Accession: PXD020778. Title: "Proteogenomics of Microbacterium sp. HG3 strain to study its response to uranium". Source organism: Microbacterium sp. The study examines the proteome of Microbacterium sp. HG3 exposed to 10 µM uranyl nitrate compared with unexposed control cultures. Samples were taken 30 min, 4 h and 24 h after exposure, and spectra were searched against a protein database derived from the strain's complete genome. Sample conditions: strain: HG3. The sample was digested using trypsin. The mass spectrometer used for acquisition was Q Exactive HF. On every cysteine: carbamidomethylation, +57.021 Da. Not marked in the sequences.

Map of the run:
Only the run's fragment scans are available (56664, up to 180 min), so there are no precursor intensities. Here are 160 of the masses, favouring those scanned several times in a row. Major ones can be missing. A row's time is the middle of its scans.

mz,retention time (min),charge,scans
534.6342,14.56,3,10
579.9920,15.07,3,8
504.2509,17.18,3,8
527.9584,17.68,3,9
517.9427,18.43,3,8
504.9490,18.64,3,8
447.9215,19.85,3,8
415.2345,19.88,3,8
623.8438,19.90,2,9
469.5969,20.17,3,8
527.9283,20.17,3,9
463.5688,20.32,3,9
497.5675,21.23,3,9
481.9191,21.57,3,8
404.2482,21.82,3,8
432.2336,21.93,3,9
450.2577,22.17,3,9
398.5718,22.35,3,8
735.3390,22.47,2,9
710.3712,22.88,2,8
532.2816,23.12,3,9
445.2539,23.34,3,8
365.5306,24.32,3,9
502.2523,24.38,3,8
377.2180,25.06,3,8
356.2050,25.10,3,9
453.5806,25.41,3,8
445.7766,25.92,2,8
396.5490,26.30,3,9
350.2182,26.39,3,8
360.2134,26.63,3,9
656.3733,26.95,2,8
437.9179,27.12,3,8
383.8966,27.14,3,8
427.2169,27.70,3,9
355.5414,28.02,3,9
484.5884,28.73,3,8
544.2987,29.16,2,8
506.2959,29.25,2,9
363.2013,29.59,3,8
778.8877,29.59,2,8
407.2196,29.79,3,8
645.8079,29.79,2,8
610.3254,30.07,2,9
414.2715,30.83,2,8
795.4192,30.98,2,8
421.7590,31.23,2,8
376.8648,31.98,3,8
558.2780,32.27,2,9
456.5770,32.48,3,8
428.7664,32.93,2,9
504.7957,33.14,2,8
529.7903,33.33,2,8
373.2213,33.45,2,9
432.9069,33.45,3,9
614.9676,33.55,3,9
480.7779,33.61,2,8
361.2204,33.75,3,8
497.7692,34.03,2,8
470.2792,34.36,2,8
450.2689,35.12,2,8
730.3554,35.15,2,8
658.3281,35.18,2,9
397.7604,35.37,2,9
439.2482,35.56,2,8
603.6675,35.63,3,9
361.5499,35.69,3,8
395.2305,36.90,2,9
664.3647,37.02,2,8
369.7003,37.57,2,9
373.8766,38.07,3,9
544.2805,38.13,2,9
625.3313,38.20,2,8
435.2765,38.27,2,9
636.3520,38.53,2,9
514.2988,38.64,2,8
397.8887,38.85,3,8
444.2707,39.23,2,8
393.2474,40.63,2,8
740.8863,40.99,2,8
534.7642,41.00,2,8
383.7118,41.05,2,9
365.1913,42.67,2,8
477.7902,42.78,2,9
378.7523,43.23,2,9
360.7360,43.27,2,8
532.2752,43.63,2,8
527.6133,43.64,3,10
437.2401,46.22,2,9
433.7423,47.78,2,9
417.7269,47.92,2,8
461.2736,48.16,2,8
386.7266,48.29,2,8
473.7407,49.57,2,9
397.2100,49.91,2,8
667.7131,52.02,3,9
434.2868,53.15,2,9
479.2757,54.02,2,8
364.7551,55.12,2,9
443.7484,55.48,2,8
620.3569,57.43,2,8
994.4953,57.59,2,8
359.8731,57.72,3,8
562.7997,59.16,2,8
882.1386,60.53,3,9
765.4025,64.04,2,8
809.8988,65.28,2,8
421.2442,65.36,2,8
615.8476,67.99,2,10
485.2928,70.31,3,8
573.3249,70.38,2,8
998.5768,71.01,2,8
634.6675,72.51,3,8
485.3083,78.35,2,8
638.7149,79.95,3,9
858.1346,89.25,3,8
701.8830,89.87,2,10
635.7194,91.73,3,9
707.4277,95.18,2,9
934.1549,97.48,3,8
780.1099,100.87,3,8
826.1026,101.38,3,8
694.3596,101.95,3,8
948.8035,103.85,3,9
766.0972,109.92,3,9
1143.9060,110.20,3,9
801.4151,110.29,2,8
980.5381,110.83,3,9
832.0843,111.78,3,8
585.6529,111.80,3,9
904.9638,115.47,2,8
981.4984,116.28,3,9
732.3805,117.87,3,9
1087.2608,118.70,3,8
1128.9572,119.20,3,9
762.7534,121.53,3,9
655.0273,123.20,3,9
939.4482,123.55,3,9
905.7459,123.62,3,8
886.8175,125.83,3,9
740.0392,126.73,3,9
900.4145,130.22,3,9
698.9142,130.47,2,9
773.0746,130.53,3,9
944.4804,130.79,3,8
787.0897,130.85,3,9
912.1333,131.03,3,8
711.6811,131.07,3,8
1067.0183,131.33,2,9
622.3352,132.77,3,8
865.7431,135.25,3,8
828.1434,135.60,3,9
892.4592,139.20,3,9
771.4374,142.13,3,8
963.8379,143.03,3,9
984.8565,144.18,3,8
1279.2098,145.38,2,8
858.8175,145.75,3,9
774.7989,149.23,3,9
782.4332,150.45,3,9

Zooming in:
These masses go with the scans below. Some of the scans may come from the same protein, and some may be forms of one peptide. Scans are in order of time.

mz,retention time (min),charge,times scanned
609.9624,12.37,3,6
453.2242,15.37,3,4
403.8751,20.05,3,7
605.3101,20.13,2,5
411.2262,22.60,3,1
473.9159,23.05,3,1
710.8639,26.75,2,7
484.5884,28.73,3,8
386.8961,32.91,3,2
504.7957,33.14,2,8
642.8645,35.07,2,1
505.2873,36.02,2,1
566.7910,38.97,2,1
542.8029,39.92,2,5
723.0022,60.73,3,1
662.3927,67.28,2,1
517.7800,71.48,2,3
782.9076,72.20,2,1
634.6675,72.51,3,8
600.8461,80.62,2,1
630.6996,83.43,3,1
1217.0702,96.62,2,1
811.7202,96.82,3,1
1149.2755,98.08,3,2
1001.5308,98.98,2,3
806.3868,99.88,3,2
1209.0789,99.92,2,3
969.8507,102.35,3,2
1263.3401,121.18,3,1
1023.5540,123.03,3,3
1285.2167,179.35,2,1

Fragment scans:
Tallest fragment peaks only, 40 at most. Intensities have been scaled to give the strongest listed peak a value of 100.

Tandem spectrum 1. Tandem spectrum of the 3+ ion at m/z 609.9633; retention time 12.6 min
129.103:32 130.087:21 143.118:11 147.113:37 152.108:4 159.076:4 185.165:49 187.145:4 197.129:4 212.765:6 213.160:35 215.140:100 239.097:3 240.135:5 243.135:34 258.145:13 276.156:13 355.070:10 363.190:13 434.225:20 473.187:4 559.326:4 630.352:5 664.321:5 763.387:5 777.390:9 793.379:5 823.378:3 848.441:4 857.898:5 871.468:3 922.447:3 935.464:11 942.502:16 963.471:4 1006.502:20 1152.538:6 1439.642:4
Candidate: LEDDVHRAEVTEASEK - high
Marked peaks:
mz,ion
129.103,y1-H2O
130.087,y1-NH3
147.113,y1
159.076,internal AS
215.140,a2
243.135,b2
258.145,y2-H2O
276.156,y2
363.190,y3
434.225,y4
473.187,b4
664.321,y6
763.387,y7
793.379,y14++
857.898,y15++
963.471,y9

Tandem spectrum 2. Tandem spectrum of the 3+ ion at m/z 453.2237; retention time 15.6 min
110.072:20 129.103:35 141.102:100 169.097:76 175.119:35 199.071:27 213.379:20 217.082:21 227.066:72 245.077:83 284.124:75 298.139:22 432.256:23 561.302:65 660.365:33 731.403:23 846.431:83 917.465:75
Candidate: EDVPADAVEKER - high
Marked peaks:
mz,ion
141.102,internal PA-CO
169.097,internal PA
175.119,y1
217.082,a2
227.066,b2-H2O
245.077,b2
284.124,internal PAD
432.256,y3
561.302,y4
660.365,y5
731.403,y6
846.431,y7
917.465,y8

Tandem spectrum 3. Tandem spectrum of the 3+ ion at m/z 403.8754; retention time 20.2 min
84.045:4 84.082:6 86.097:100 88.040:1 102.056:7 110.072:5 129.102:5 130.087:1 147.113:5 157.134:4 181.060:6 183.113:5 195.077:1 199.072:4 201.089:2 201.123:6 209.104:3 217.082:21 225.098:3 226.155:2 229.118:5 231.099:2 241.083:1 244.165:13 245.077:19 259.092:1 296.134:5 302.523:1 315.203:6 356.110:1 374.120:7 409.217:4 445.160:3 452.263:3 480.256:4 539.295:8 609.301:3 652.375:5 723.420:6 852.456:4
Candidate: IDEEALSHAPK - high
Marked peaks:
mz,ion
84.045,Imm-E-H2O
84.082,Imm-K-NH3
86.097,Imm-L/I
88.040,Imm-D
102.056,Imm-E
110.072,Imm-H
129.102,y1-H2O
130.087,y1-NH3
147.113,y1
201.089,internal EA
201.123,a2
209.104,internal HA
217.082,internal DE-CO
225.098,internal SH
226.155,y2-H2O
229.118,b2
231.099,internal EE-CO
241.083,internal EE-H2O
244.165,y2
245.077,internal DE
259.092,internal EE
296.134,internal SHA
315.203,y3
356.110,internal DEE-H2O
374.120,internal DEE
409.217,internal ALSH
445.160,internal DEEA
452.263,y4
539.295,y5
652.375,y6
723.420,y7
852.456,y8

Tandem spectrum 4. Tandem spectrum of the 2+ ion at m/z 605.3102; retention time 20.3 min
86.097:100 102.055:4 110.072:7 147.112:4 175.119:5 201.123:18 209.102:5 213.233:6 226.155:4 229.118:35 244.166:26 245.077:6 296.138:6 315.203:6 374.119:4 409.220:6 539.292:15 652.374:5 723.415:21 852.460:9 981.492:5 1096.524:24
Same neutral mass as scan 3, at another charge and at about the same time. Shared peaks include that scan's b2, y1, y2, y3, y5, y6, y7 and y8.
Candidate: IDEEALSHAPK - high
Marked peaks:
mz,ion
86.097,Imm-L/I
102.055,Imm-E
110.072,Imm-H
147.112,y1
201.123,a2
209.102,internal HA
226.155,y2-H2O
229.118,b2
244.166,y2
245.077,internal DE
296.138,internal SHA
315.203,y3
374.119,internal DEE
409.220,internal ALSH
539.292,y5
652.374,y6
723.415,y7
852.460,y8
981.492,y9
1096.524,y10

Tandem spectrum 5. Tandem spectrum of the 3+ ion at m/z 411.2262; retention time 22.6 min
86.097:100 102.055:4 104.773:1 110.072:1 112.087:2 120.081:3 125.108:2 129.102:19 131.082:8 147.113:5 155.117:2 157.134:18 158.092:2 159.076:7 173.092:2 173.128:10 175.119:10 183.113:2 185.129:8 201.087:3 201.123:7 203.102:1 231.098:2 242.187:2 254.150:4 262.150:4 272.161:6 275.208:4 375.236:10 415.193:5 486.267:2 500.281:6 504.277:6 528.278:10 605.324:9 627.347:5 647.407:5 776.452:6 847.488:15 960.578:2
Candidate: EREIVTEISR - high
Marked peaks:
mz,ion
86.097,Imm-L/I
102.055,a1
112.087,Imm-R-NH3
158.092,y1-NH3
173.128,internal VT-CO
175.119,y1
183.113,internal VT-H2O
201.123,internal VT
203.102,internal TE-CO
231.098,internal TE
262.150,y2
375.236,y3
415.193,b3
486.267,y4-H2O
500.281,a4
504.277,y4
528.278,b4
605.324,y5
627.347,b5

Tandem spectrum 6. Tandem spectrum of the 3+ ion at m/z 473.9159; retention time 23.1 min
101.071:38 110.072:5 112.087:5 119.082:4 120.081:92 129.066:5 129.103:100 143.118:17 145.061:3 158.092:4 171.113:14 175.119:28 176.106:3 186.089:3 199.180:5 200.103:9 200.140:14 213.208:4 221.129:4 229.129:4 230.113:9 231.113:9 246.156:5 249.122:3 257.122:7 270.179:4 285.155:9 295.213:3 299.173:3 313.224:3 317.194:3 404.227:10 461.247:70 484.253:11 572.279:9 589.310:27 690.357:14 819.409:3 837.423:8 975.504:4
Candidate: VAQQGVFTQGSAAR - high
Marked peaks:
mz,ion
101.071,Imm-Q
112.087,Imm-R-NH3
120.081,Imm-F
143.118,a2
145.061,internal GS
158.092,y1-NH3
171.113,b2
175.119,y1
186.089,internal QG
200.103,internal AQ
221.129,internal FT-CO
229.129,y2-NH3
230.113,internal TQ
231.113,internal FT-H2O
246.156,y2
249.122,internal FT
285.155,internal QGV
299.173,b3
317.194,y3
404.227,y4
461.247,y5
484.253,b5
572.279,y6-NH3
589.310,y6
690.357,y7
819.409,y8-H2O
837.423,y8
975.504,y10-H2O

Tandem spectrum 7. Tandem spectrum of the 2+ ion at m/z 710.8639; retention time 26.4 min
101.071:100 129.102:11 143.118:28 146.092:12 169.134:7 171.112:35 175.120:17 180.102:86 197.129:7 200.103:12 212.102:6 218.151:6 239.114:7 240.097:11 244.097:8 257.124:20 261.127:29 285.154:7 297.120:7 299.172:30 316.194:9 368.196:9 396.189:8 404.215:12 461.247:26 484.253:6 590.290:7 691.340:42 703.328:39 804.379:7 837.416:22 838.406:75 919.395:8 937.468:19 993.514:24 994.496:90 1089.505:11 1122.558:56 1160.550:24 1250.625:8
Relative to scan 6, this peptide measures about 0.99 Da heavier. Shared peaks include that scan's b2, b3, b5, y1 and y5. Moved by the same mass: that scan's y6 to 590.290, y7 to 691.340, y8 to 838.406.
Candidate: VAQQGVFTQ[+0.9840]GSAAR - high
Marked peaks:
mz,ion
101.071,Imm-Q
143.118,a2
171.112,b2
175.120,y1
200.103,internal AQ
257.124,internal QQ
285.154,internal QGV
299.172,b3
461.247,y5
484.253,b5
590.290,y6
691.340,y7
838.406,y8
937.468,y9
994.496,y10
1122.558,y11
1250.625,y12

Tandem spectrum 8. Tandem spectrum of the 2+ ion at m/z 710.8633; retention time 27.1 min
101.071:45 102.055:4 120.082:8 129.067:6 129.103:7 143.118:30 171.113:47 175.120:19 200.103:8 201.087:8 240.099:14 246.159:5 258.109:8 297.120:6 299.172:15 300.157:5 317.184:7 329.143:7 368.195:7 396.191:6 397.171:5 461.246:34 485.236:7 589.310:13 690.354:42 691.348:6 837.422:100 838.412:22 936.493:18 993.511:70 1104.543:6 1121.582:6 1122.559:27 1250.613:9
The same precursor as scan 7. A modification may sit on another residue here, which would move the fragments between the two sites. Recurring here: that scan's b2, b3, y1, y5, y11 and y12.
Candidate: VAQQ[+0.9840]GVFTQGSAAR - fairly high or VAQ[+0.9840]QGVFTQGSAAR - very low
Too few site-determining ions to place the modification firmly.
Marked peaks under the best match:
mz,ion
101.071,Imm-Q
120.082,Imm-F
143.118,a2
171.113,b2
175.120,y1
200.103,internal AQ
246.159,y2
258.109,internal QQ[+0.9840]
299.172,b3
461.246,y5
485.236,b5
589.310,y6
690.354,y7
837.422,y8
936.493,y9
993.511,y10
1104.543,b11
1122.559,y11
1250.613,y12

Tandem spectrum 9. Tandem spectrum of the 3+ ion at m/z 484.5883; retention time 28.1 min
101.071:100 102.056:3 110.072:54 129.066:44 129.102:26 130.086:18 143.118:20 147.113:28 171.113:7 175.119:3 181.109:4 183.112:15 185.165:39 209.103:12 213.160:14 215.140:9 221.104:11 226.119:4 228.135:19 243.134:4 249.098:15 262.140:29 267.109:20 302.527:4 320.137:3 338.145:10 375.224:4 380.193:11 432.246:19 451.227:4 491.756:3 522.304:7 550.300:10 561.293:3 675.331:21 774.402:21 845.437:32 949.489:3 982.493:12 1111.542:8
Candidate: GAVIEHAVNEGLDK - high
Marked peaks:
mz,ion
101.071,a2
102.056,Imm-E
110.072,Imm-H
129.066,b2
129.102,y1-H2O
130.086,y1-NH3
143.118,internal AV-CO
147.113,y1
171.113,internal AV
181.109,internal HA-CO
185.165,internal VI-CO
209.103,internal HA
213.160,internal VI
215.140,internal IE-CO
228.135,b3
243.134,internal IE
249.098,internal EH-H2O
262.140,y2
267.109,internal EH
320.137,internal EHA-H2O
338.145,internal EHA
375.224,y3
380.193,internal IEH
432.246,y4
491.756,y9++
561.293,y5
675.331,y6
774.402,y7
845.437,y8
982.493,y9
1111.542,y10

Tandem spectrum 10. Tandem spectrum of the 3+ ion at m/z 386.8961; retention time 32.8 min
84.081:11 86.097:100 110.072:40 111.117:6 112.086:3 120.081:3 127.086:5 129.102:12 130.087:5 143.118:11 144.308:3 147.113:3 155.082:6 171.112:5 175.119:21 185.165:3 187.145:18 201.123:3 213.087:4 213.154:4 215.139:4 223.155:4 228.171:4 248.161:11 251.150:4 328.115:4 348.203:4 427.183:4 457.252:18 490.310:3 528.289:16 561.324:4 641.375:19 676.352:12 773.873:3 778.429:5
Candidate: LGPLHLAPNAR - high
Marked peaks:
mz,ion
86.097,Imm-L/I
110.072,Imm-H
112.086,Imm-R-NH3
127.086,internal GP-CO
143.118,a2
155.082,internal GP
171.112,b2
175.119,y1
223.155,internal LH-CO
251.150,internal LH
348.203,internal PLH
457.252,y4
528.289,y5
641.375,y6
778.429,y7

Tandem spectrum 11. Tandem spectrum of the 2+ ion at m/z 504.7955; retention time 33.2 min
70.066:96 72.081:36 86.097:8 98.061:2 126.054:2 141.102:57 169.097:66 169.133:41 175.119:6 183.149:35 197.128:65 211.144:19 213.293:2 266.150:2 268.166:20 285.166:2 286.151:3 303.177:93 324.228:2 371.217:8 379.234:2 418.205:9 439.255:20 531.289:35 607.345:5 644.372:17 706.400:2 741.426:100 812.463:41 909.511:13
Candidate: VPAPIIDQR - high
Marked peaks:
mz,ion
70.066,Imm-P
72.081,Imm-V
86.097,Imm-L/I
141.102,internal PA-CO
169.097,internal PA
169.133,a2
175.119,y1
183.149,internal PI-CO
197.128,b2
211.144,internal PI
266.150,y4++
268.166,b3
285.166,y2-H2O
286.151,y2-NH3
303.177,y2
324.228,internal PII
371.217,y6++
379.234,internal PAPI
418.205,y3
439.255,internal PIID
531.289,y4
607.345,internal PAPIID
644.372,y5
741.426,y6
812.463,y7
909.511,y8

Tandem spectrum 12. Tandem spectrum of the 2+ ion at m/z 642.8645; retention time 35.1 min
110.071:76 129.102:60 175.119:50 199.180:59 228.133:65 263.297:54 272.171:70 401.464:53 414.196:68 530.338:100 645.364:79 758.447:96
Candidate: LNADIIDKGVAR - high
Marked peaks:
mz,ion
175.119,y1
228.133,b2
414.196,b4
530.338,y5
645.364,y6
758.447,y7

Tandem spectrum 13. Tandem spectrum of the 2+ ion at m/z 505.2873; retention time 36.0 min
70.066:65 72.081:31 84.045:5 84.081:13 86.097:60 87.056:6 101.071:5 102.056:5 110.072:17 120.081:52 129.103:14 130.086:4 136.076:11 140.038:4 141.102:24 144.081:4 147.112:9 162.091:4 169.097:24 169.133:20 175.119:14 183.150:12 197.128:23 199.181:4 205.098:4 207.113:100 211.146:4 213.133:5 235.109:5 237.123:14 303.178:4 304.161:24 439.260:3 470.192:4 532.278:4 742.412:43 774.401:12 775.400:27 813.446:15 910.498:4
Compared with scan 11, the neutral mass is about 0.98 Da heavier. The peaks in common include scan 11's b2 and y1. Moved by the same mass: scan 11's y2 to 304.161, y4 to 532.278, y6 to 742.412, y7 to 813.446, y8 to 910.498.
Candidate: VPAPIIDQ[+0.9840]R - high
Marked peaks:
mz,ion
70.066,Imm-P
72.081,Imm-V
86.097,Imm-L/I
141.102,internal PA-CO
169.097,internal PA
169.133,a2
175.119,y1
183.150,internal PI-CO
197.128,b2
211.146,internal PI
304.161,y2
532.278,y4
742.412,y6
813.446,y7
910.498,y8

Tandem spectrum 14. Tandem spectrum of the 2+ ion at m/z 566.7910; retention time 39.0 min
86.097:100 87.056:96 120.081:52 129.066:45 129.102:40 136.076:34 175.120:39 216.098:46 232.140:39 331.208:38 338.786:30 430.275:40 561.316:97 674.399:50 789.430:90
Candidate: GANTDIMVVGR - high
Marked peaks:
mz,ion
86.097,Imm-L/I
87.056,Imm-N
129.066,b2
175.120,y1
216.098,internal NT
232.140,y2
331.208,y3
430.275,y4
561.316,y5
674.399,y6
789.430,y7

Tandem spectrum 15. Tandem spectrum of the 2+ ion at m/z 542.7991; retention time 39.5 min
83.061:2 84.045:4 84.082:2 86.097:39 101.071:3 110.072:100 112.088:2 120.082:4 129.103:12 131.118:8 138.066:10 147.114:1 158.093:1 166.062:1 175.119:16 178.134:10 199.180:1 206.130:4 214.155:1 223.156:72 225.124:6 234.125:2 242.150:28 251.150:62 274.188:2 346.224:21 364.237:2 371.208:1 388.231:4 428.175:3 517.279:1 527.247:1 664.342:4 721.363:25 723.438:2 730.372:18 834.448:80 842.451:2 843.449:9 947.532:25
Candidate: HLLGFENVR - high
Marked peaks:
mz,ion
84.045,Imm-E-H2O
86.097,Imm-L/I
110.072,Imm-H
112.088,Imm-R-NH3
120.082,Imm-F
158.093,y1-NH3
175.119,y1
223.156,a2
251.150,b2
274.188,y2
346.224,b3-H2O
364.237,b3
371.208,y3-NH3
388.231,y3
517.279,y4
664.342,y5
721.363,y6
834.448,y7
947.532,y8

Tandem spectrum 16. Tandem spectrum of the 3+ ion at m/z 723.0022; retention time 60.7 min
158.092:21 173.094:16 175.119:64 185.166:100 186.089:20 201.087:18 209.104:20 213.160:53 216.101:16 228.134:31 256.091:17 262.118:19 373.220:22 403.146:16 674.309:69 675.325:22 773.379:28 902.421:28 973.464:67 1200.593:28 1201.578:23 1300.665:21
Candidate: MPWEDAHVQVAEVGEDTPR via the M+1 peak - fairly high
Marked peaks:
mz,ion
158.092,y1-NH3
175.119,y1
201.087,internal AE
209.104,internal AH
228.134,internal VQ
373.220,y3
403.146,internal GEDT
674.309,y6
773.379,y7
902.421,y8
973.464,y9
1200.593,y11

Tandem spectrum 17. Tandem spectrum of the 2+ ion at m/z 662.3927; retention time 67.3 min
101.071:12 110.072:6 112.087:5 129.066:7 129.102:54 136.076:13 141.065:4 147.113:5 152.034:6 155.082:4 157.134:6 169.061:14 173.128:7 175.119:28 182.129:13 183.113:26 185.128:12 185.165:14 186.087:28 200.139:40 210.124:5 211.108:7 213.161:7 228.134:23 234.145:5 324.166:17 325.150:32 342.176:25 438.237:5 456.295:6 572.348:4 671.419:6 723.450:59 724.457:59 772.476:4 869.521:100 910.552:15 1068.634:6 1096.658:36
Candidate: QVNLPTVLVNAR - high
Marked peaks:
mz,ion
101.071,a1
112.087,Imm-R-NH3
175.119,y1
185.165,internal VL-CO
186.087,internal NA
200.139,a2
210.124,b2-H2O
211.108,b2-NH3
213.161,internal VL
228.134,b2
324.166,b3-H2O
325.150,b3-NH3
342.176,b3
438.237,b4-NH3
572.348,y5
671.419,y6
772.476,y7
869.521,y8
1096.658,y10

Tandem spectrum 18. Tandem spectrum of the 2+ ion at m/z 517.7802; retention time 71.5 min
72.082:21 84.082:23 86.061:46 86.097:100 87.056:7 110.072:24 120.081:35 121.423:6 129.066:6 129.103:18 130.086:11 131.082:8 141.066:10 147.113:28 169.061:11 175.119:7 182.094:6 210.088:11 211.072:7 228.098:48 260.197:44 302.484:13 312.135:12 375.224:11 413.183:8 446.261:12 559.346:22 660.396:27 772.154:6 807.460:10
Candidate: [+42.0106]-ANFTIADIK - low or [+42.0106]-ANFTIADLK - low
The I/L forms fit the peaks equally well.
Marked peaks under the best match:
mz,ion
84.082,Imm-K-NH3
86.061,a1
86.097,Imm-L/I
87.056,Imm-N
120.081,Imm-F
129.103,y1-H2O
130.086,y1-NH3
147.113,y1
210.088,b2-H2O
211.072,b2-NH3
228.098,b2
260.197,y2
375.224,y3
446.261,y4
559.346,y5
660.396,y6
807.460,y7

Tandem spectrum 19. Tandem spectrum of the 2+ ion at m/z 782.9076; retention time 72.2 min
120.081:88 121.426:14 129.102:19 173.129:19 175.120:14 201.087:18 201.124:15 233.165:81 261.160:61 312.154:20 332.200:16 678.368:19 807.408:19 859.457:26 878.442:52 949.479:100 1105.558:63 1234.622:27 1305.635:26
Candidate: LSASTFRDNIDAVR - fairly high
Marked peaks:
mz,ion
120.081,Imm-F
173.129,a2
175.120,y1
201.124,b2
878.442,b8
1105.558,b10

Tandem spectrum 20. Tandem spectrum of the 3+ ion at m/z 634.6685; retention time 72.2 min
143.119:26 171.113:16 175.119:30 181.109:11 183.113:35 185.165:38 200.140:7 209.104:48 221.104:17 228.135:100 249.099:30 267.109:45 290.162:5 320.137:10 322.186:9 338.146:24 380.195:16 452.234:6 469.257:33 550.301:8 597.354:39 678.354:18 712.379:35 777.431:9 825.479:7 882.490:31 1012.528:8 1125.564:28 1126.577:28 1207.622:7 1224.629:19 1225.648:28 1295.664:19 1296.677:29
Compared with scan 9, this peptide measures about 450.24 Da heavier. Shared peaks include that scan's b3. Shifted by that mass: that scan's y1 to 597.354 (y4 here), y2 to 712.379 (y5 here), y4 to 882.490 (y7 here), y6 to 1125.564 (y9 here), y7 to 1224.629 (y10 here).
Candidate: GAVIEHAVNEGLDKFFR - high
Marked peaks:
mz,ion
143.119,internal AV-CO
171.113,internal AV
175.119,y1
181.109,internal HA-CO
200.140,a3
209.104,internal HA
228.135,b3
249.099,internal EH-H2O
267.109,internal EH
320.137,internal EHA-H2O
322.186,y2
338.146,internal EHA
380.195,internal IEH
452.234,y3-NH3
469.257,y3
597.354,y4
678.354,b7
712.379,y5
777.431,b8
882.490,y7
1125.564,y9
1126.577,y9 isotope
1207.622,y10-NH3
1224.629,y10
1295.664,y11
1296.677,y11 isotope

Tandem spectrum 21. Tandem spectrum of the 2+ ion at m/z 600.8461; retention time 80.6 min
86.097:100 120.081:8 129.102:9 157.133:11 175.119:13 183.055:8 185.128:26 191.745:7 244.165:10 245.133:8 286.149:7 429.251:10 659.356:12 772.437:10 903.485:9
Candidate: LALMLMVGQPK - high
Marked peaks:
mz,ion
86.097,Imm-L/I
129.102,y1-H2O
157.133,a2
185.128,b2
244.165,y2
245.133,internal LM
429.251,b4
659.356,y6
772.437,b7
903.485,y8

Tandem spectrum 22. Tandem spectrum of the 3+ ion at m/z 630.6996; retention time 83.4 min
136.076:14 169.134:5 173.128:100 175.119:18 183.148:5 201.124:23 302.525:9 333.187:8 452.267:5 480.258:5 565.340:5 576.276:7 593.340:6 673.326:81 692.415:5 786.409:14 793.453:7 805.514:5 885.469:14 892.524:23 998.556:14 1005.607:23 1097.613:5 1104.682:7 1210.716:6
Candidate: SLGATLHLVIVLPNEGTR - high
Marked peaks:
mz,ion
173.128,a2
175.119,y1
201.124,b2
333.187,y3
576.276,y5
673.326,y6
786.409,y7
793.453,b8
885.469,y8
892.524,b9
998.556,y9
1005.607,b10
1097.613,y10
1104.682,b11
1210.716,y11

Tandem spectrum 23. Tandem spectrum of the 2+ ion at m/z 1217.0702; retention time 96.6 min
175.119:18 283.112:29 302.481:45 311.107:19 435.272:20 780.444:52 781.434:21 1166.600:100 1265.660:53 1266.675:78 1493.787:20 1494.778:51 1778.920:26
Candidate: M[+15.9949]YSEEGNLDIVGNNTPTFFLR - fairly high
Marked peaks:
mz,ion
175.119,y1
283.112,a2
311.107,b2
435.272,y3
780.444,y6
1166.600,y10
1265.660,y11
1493.787,y13

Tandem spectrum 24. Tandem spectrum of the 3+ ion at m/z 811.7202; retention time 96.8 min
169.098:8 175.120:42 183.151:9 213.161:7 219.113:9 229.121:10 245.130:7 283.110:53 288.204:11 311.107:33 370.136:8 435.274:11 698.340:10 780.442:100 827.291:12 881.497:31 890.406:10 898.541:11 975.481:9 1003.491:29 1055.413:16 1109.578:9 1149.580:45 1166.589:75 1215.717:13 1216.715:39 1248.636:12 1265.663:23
The same neutral mass as scan 23, in a different charge state and at about the same time. The peaks in common include that scan's b2, y1, y3, y6, y10 and y11.
Candidate: M[+15.9949]YSEEGNLDIVGNNTPTFFLR - high
Marked peaks:
mz,ion
175.120,y1
213.161,internal IV
229.121,internal LD
283.110,a2
288.204,y2
311.107,b2
435.274,y3
780.442,y6
827.291,b7
881.497,y7
1109.578,y9
1149.580,y10-NH3
1166.589,y10
1248.636,y11-NH3
1265.663,y11

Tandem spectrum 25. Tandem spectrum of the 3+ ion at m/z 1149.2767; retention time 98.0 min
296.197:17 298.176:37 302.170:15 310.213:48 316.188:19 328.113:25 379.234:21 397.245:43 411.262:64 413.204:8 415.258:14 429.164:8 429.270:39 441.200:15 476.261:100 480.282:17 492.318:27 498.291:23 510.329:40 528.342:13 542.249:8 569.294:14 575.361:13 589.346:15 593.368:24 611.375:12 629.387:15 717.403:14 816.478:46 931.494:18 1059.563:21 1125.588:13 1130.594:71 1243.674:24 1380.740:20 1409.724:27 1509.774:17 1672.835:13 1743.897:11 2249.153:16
Candidate: LTITVTPDDLKPSIAHAYEHIAQDVQIPGFR - high
Marked peaks:
mz,ion
298.176,internal VTP
302.170,internal TVT
310.213,b3-H2O
316.188,internal TIT
328.113,internal PDD
411.262,b4-H2O
413.204,internal VTPD
415.258,internal TITV
429.164,internal TPDD
429.270,b4
441.200,internal PDDL
476.261,y4
510.329,b5-H2O
528.342,b5
569.294,internal PDDLK
589.346,y5
611.375,b6-H2O
629.387,b6
717.403,y6
816.478,y7
931.494,y8
1059.563,y9
1130.594,y10
1243.674,y11
1380.740,y12
1509.774,y13
1672.835,y14
1743.897,y15
2249.153,y20

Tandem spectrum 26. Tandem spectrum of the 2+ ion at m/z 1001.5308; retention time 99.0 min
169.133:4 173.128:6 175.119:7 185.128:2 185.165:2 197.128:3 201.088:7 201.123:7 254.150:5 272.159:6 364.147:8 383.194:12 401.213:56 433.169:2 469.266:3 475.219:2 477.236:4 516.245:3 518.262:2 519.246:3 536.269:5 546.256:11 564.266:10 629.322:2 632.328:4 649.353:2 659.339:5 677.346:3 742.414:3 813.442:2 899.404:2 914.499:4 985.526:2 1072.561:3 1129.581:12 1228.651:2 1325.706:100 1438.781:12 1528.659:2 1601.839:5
Candidate: SLAEYLPVGSATAIIDPER - high
Marked peaks:
mz,ion
169.133,internal PV-CO
173.128,a2
175.119,y1
185.128,internal LA
197.128,internal PV
201.088,internal AE
201.123,b2
254.150,b3-H2O
272.159,b3
364.147,internal AEY
383.194,b4-H2O
401.213,y3
477.236,internal LAEY
516.245,y4
536.269,a5
546.256,b5-H2O
564.266,b5
629.322,y5
649.353,a6
659.339,b6-H2O
677.346,b6
742.414,y6
813.442,y7
914.499,y8
985.526,y9
1072.561,y10
1129.581,y11
1228.651,y12
1325.706,y13
1438.781,y14
1601.839,b16

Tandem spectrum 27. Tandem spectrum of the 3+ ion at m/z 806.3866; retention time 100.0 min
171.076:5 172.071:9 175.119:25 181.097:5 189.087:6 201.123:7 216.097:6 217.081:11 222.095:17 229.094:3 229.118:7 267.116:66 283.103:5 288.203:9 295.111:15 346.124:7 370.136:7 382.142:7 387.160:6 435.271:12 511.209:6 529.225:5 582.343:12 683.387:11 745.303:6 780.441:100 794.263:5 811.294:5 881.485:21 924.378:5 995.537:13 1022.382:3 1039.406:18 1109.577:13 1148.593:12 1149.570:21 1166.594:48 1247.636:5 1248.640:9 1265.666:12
Compared with scan 23, this peptide measures about 15.99 Da lighter. Shared peaks include that scan's y1, y3, y6, y10 and y11. Shifted by that mass: that scan's b2 to 295.111.
Candidate: MYSEEGNLDIVGNNTPTFFLR - high
Marked peaks:
mz,ion
172.071,internal GN
175.119,y1
189.087,internal SE-CO
201.123,internal LD-CO
216.097,internal NT
217.081,internal SE
229.094,internal NN
229.118,internal LD
267.116,a2
288.203,y2
295.111,b2
346.124,internal SEE
382.142,b3
387.160,internal GNNT
435.271,y3
582.343,y4
683.387,y5
780.441,y6
794.263,b7-NH3
811.294,b7
881.485,y7
924.378,b8
995.537,y8
1022.382,b9-NH3
1039.406,b9
1109.577,y9
1148.593,y10-H2O
1149.570,y10-NH3
1166.594,y10
1248.640,y11-NH3
1265.666,y11

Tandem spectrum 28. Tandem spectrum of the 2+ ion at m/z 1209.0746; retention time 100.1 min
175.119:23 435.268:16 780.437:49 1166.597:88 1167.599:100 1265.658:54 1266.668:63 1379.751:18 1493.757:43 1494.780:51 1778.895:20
Same neutral mass as scan 27, in a different charge state and at about the same time. Shared peaks include scan 27's y1, y3, y6, y10 and y11.
Candidate: MYSEEGNLDIVGNNTPTFFLR - fairly high
Marked peaks:
mz,ion
175.119,y1
435.268,y3
780.437,y6
1166.597,y10
1167.599,y10 isotope
1265.658,y11
1266.668,y11 isotope
1493.757,y13

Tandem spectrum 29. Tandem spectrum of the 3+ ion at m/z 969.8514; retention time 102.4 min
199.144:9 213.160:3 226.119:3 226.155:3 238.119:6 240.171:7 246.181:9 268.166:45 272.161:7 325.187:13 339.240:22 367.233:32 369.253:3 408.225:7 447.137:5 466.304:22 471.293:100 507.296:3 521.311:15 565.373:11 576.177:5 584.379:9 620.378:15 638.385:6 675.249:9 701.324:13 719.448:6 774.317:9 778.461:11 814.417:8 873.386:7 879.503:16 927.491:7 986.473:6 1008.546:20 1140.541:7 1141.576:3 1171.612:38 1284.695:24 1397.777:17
Candidate: LGTPGLVVVESDEDVLLYETGHIPGAVK - fairly high
Marked peaks:
mz,ion
199.144,internal VV
213.160,internal LV
226.119,internal PGA
246.181,y2
268.166,internal PGL
272.161,b3
325.187,internal PGAV
367.233,internal PGLV
408.225,b5-H2O
447.137,internal SDED
466.304,internal PGLVV
471.293,y5
521.311,b6-H2O
565.373,internal PGLVVV
584.379,y6
620.378,b7-H2O
638.385,b7
719.448,b8-H2O
778.461,y8
879.503,y9
1008.546,y10
1171.612,y11
1284.695,y12
1397.777,y13

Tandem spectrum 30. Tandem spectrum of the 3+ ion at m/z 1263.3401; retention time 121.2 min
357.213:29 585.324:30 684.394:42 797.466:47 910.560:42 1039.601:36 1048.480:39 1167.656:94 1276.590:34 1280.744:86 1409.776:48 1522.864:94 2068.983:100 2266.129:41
Candidate: DKLVEVLLEQIEIPVPPQLIEDEVHNHLEGEGR via the M+1 peak - fairly high
Marked peaks:
mz,ion
357.213,b3
585.324,b5
684.394,b6
797.466,b7
910.560,b8
1039.601,b9
1048.480,y9
1167.656,b10
1276.590,y11
1280.744,b11
1409.776,b12
1522.864,b13
2068.983,y18

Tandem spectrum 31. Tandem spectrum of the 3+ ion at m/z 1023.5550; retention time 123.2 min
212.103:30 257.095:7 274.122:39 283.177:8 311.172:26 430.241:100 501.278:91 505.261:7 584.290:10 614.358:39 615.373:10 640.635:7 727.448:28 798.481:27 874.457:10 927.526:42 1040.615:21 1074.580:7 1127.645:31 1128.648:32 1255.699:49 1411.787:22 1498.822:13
Candidate: LCPNVPAQHAVQAALSGVQSIEALIAPTGR - fairly high
Marked peaks:
mz,ion
212.103,internal PN
274.122,b2
311.172,internal PNV
430.241,y4
501.278,y5
584.290,b5
614.358,y6
727.448,y7
798.481,y8
927.526,y9
1040.615,y10
1127.645,y11
1128.648,y11 isotope
1255.699,y12
1411.787,y14
1498.822,y15

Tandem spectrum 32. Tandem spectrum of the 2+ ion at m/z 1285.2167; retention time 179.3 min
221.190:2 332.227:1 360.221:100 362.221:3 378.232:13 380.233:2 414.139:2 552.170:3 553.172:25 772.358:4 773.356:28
Candidate: unknown

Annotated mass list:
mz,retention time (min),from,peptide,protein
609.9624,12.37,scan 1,LEDDVHRAEVTEASEK,a variant or close relative of tig
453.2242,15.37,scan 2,EDVPADAVEKER,tsf
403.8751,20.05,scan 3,IDEEALSHAPK,-
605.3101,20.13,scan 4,IDEEALSHAPK,-
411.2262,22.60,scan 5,EREIVTEISR,tsf
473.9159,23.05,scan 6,VAQQGVFTQGSAAR,tig
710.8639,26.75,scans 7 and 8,VAQQGVFTQ[+0.9840]GSAAR,tig
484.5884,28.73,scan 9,GAVIEHAVNEGLDK,tig
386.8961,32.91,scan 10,LGPLHLAPNAR,-
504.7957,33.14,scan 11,VPAPIIDQR,tig
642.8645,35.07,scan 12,LNADIIDKGVAR,ABC transporter ATP-binding protein (A0AAJ5VAH2)
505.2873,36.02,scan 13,VPAPIIDQ[+0.9840]R,tig
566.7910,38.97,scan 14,GANTDIMVVGR,ABC transporter ATP-binding protein (A0AAJ5VAH2)
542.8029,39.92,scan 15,HLLGFENVR,Sulfurtransferase (A0ACD4BAV4)
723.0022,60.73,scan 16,MPWEDAHVQVAEVGEDTPR via the M+1 peak,-
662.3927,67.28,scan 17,QVNLPTVLVNAR,-
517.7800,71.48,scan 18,[+42.0106]-ANFTIADIK (I or L uncertain),tsf
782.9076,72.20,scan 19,LSASTFRDNIDAVR,-
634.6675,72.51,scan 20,GAVIEHAVNEGLDKFFR,tig
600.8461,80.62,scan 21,LALMLMVGQPK,-
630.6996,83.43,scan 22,SLGATLHLVIVLPNEGTR,-
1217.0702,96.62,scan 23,M[+15.9949]YSEEGNLDIVGNNTPTFFLR,-
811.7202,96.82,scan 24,M[+15.9949]YSEEGNLDIVGNNTPTFFLR,-
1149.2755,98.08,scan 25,LTITVTPDDLKPSIAHAYEHIAQDVQIPGFR,tig
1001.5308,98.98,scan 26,SLAEYLPVGSATAIIDPER,-
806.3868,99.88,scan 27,MYSEEGNLDIVGNNTPTFFLR,-
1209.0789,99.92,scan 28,MYSEEGNLDIVGNNTPTFFLR,-
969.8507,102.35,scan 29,LGTPGLVVVESDEDVLLYETGHIPGAVK,Sulfurtransferase (A0ACD4BAV4)
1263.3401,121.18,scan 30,DKLVEVLLEQIEIPVPPQLIEDEVHNHLEGEGR via the M+1 peak,tig
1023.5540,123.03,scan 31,LCPNVPAQHAVQAALSGVQSIEALIAPTGR,-
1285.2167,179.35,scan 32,unknown,-

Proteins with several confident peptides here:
- Scans 1, 6, 7, 8, 9, 11, 13, 20, 25 and 30: 7 peptides of Trigger factor (tig, A0AAD3X5Z6, Microbacterium maritypicum) or of its close relatives.
- Scans 2, 5 and 18: 3 peptides of Translation elongation factor Ts (tsf, A0ACD4B1G6, Microbacterium maritypicum). These scans cover residues 2-10 and 196-215 of its 275 residues.
- Scans 12 and 14: 2 peptides of ABC transporter ATP-binding protein (PWF71_15410, A0AAJ5VAH2, Microbacterium maritypicum). These scans cover residues 37-48 and 222-232 of its 575 residues.
- Scans 15 and 29: 2 peptides of Sulfurtransferase (NMQ05_08525, A0ACD4BAV4, Microbacterium maritypicum). These scans cover residues 31-58 and 263-271 of its 297 residues.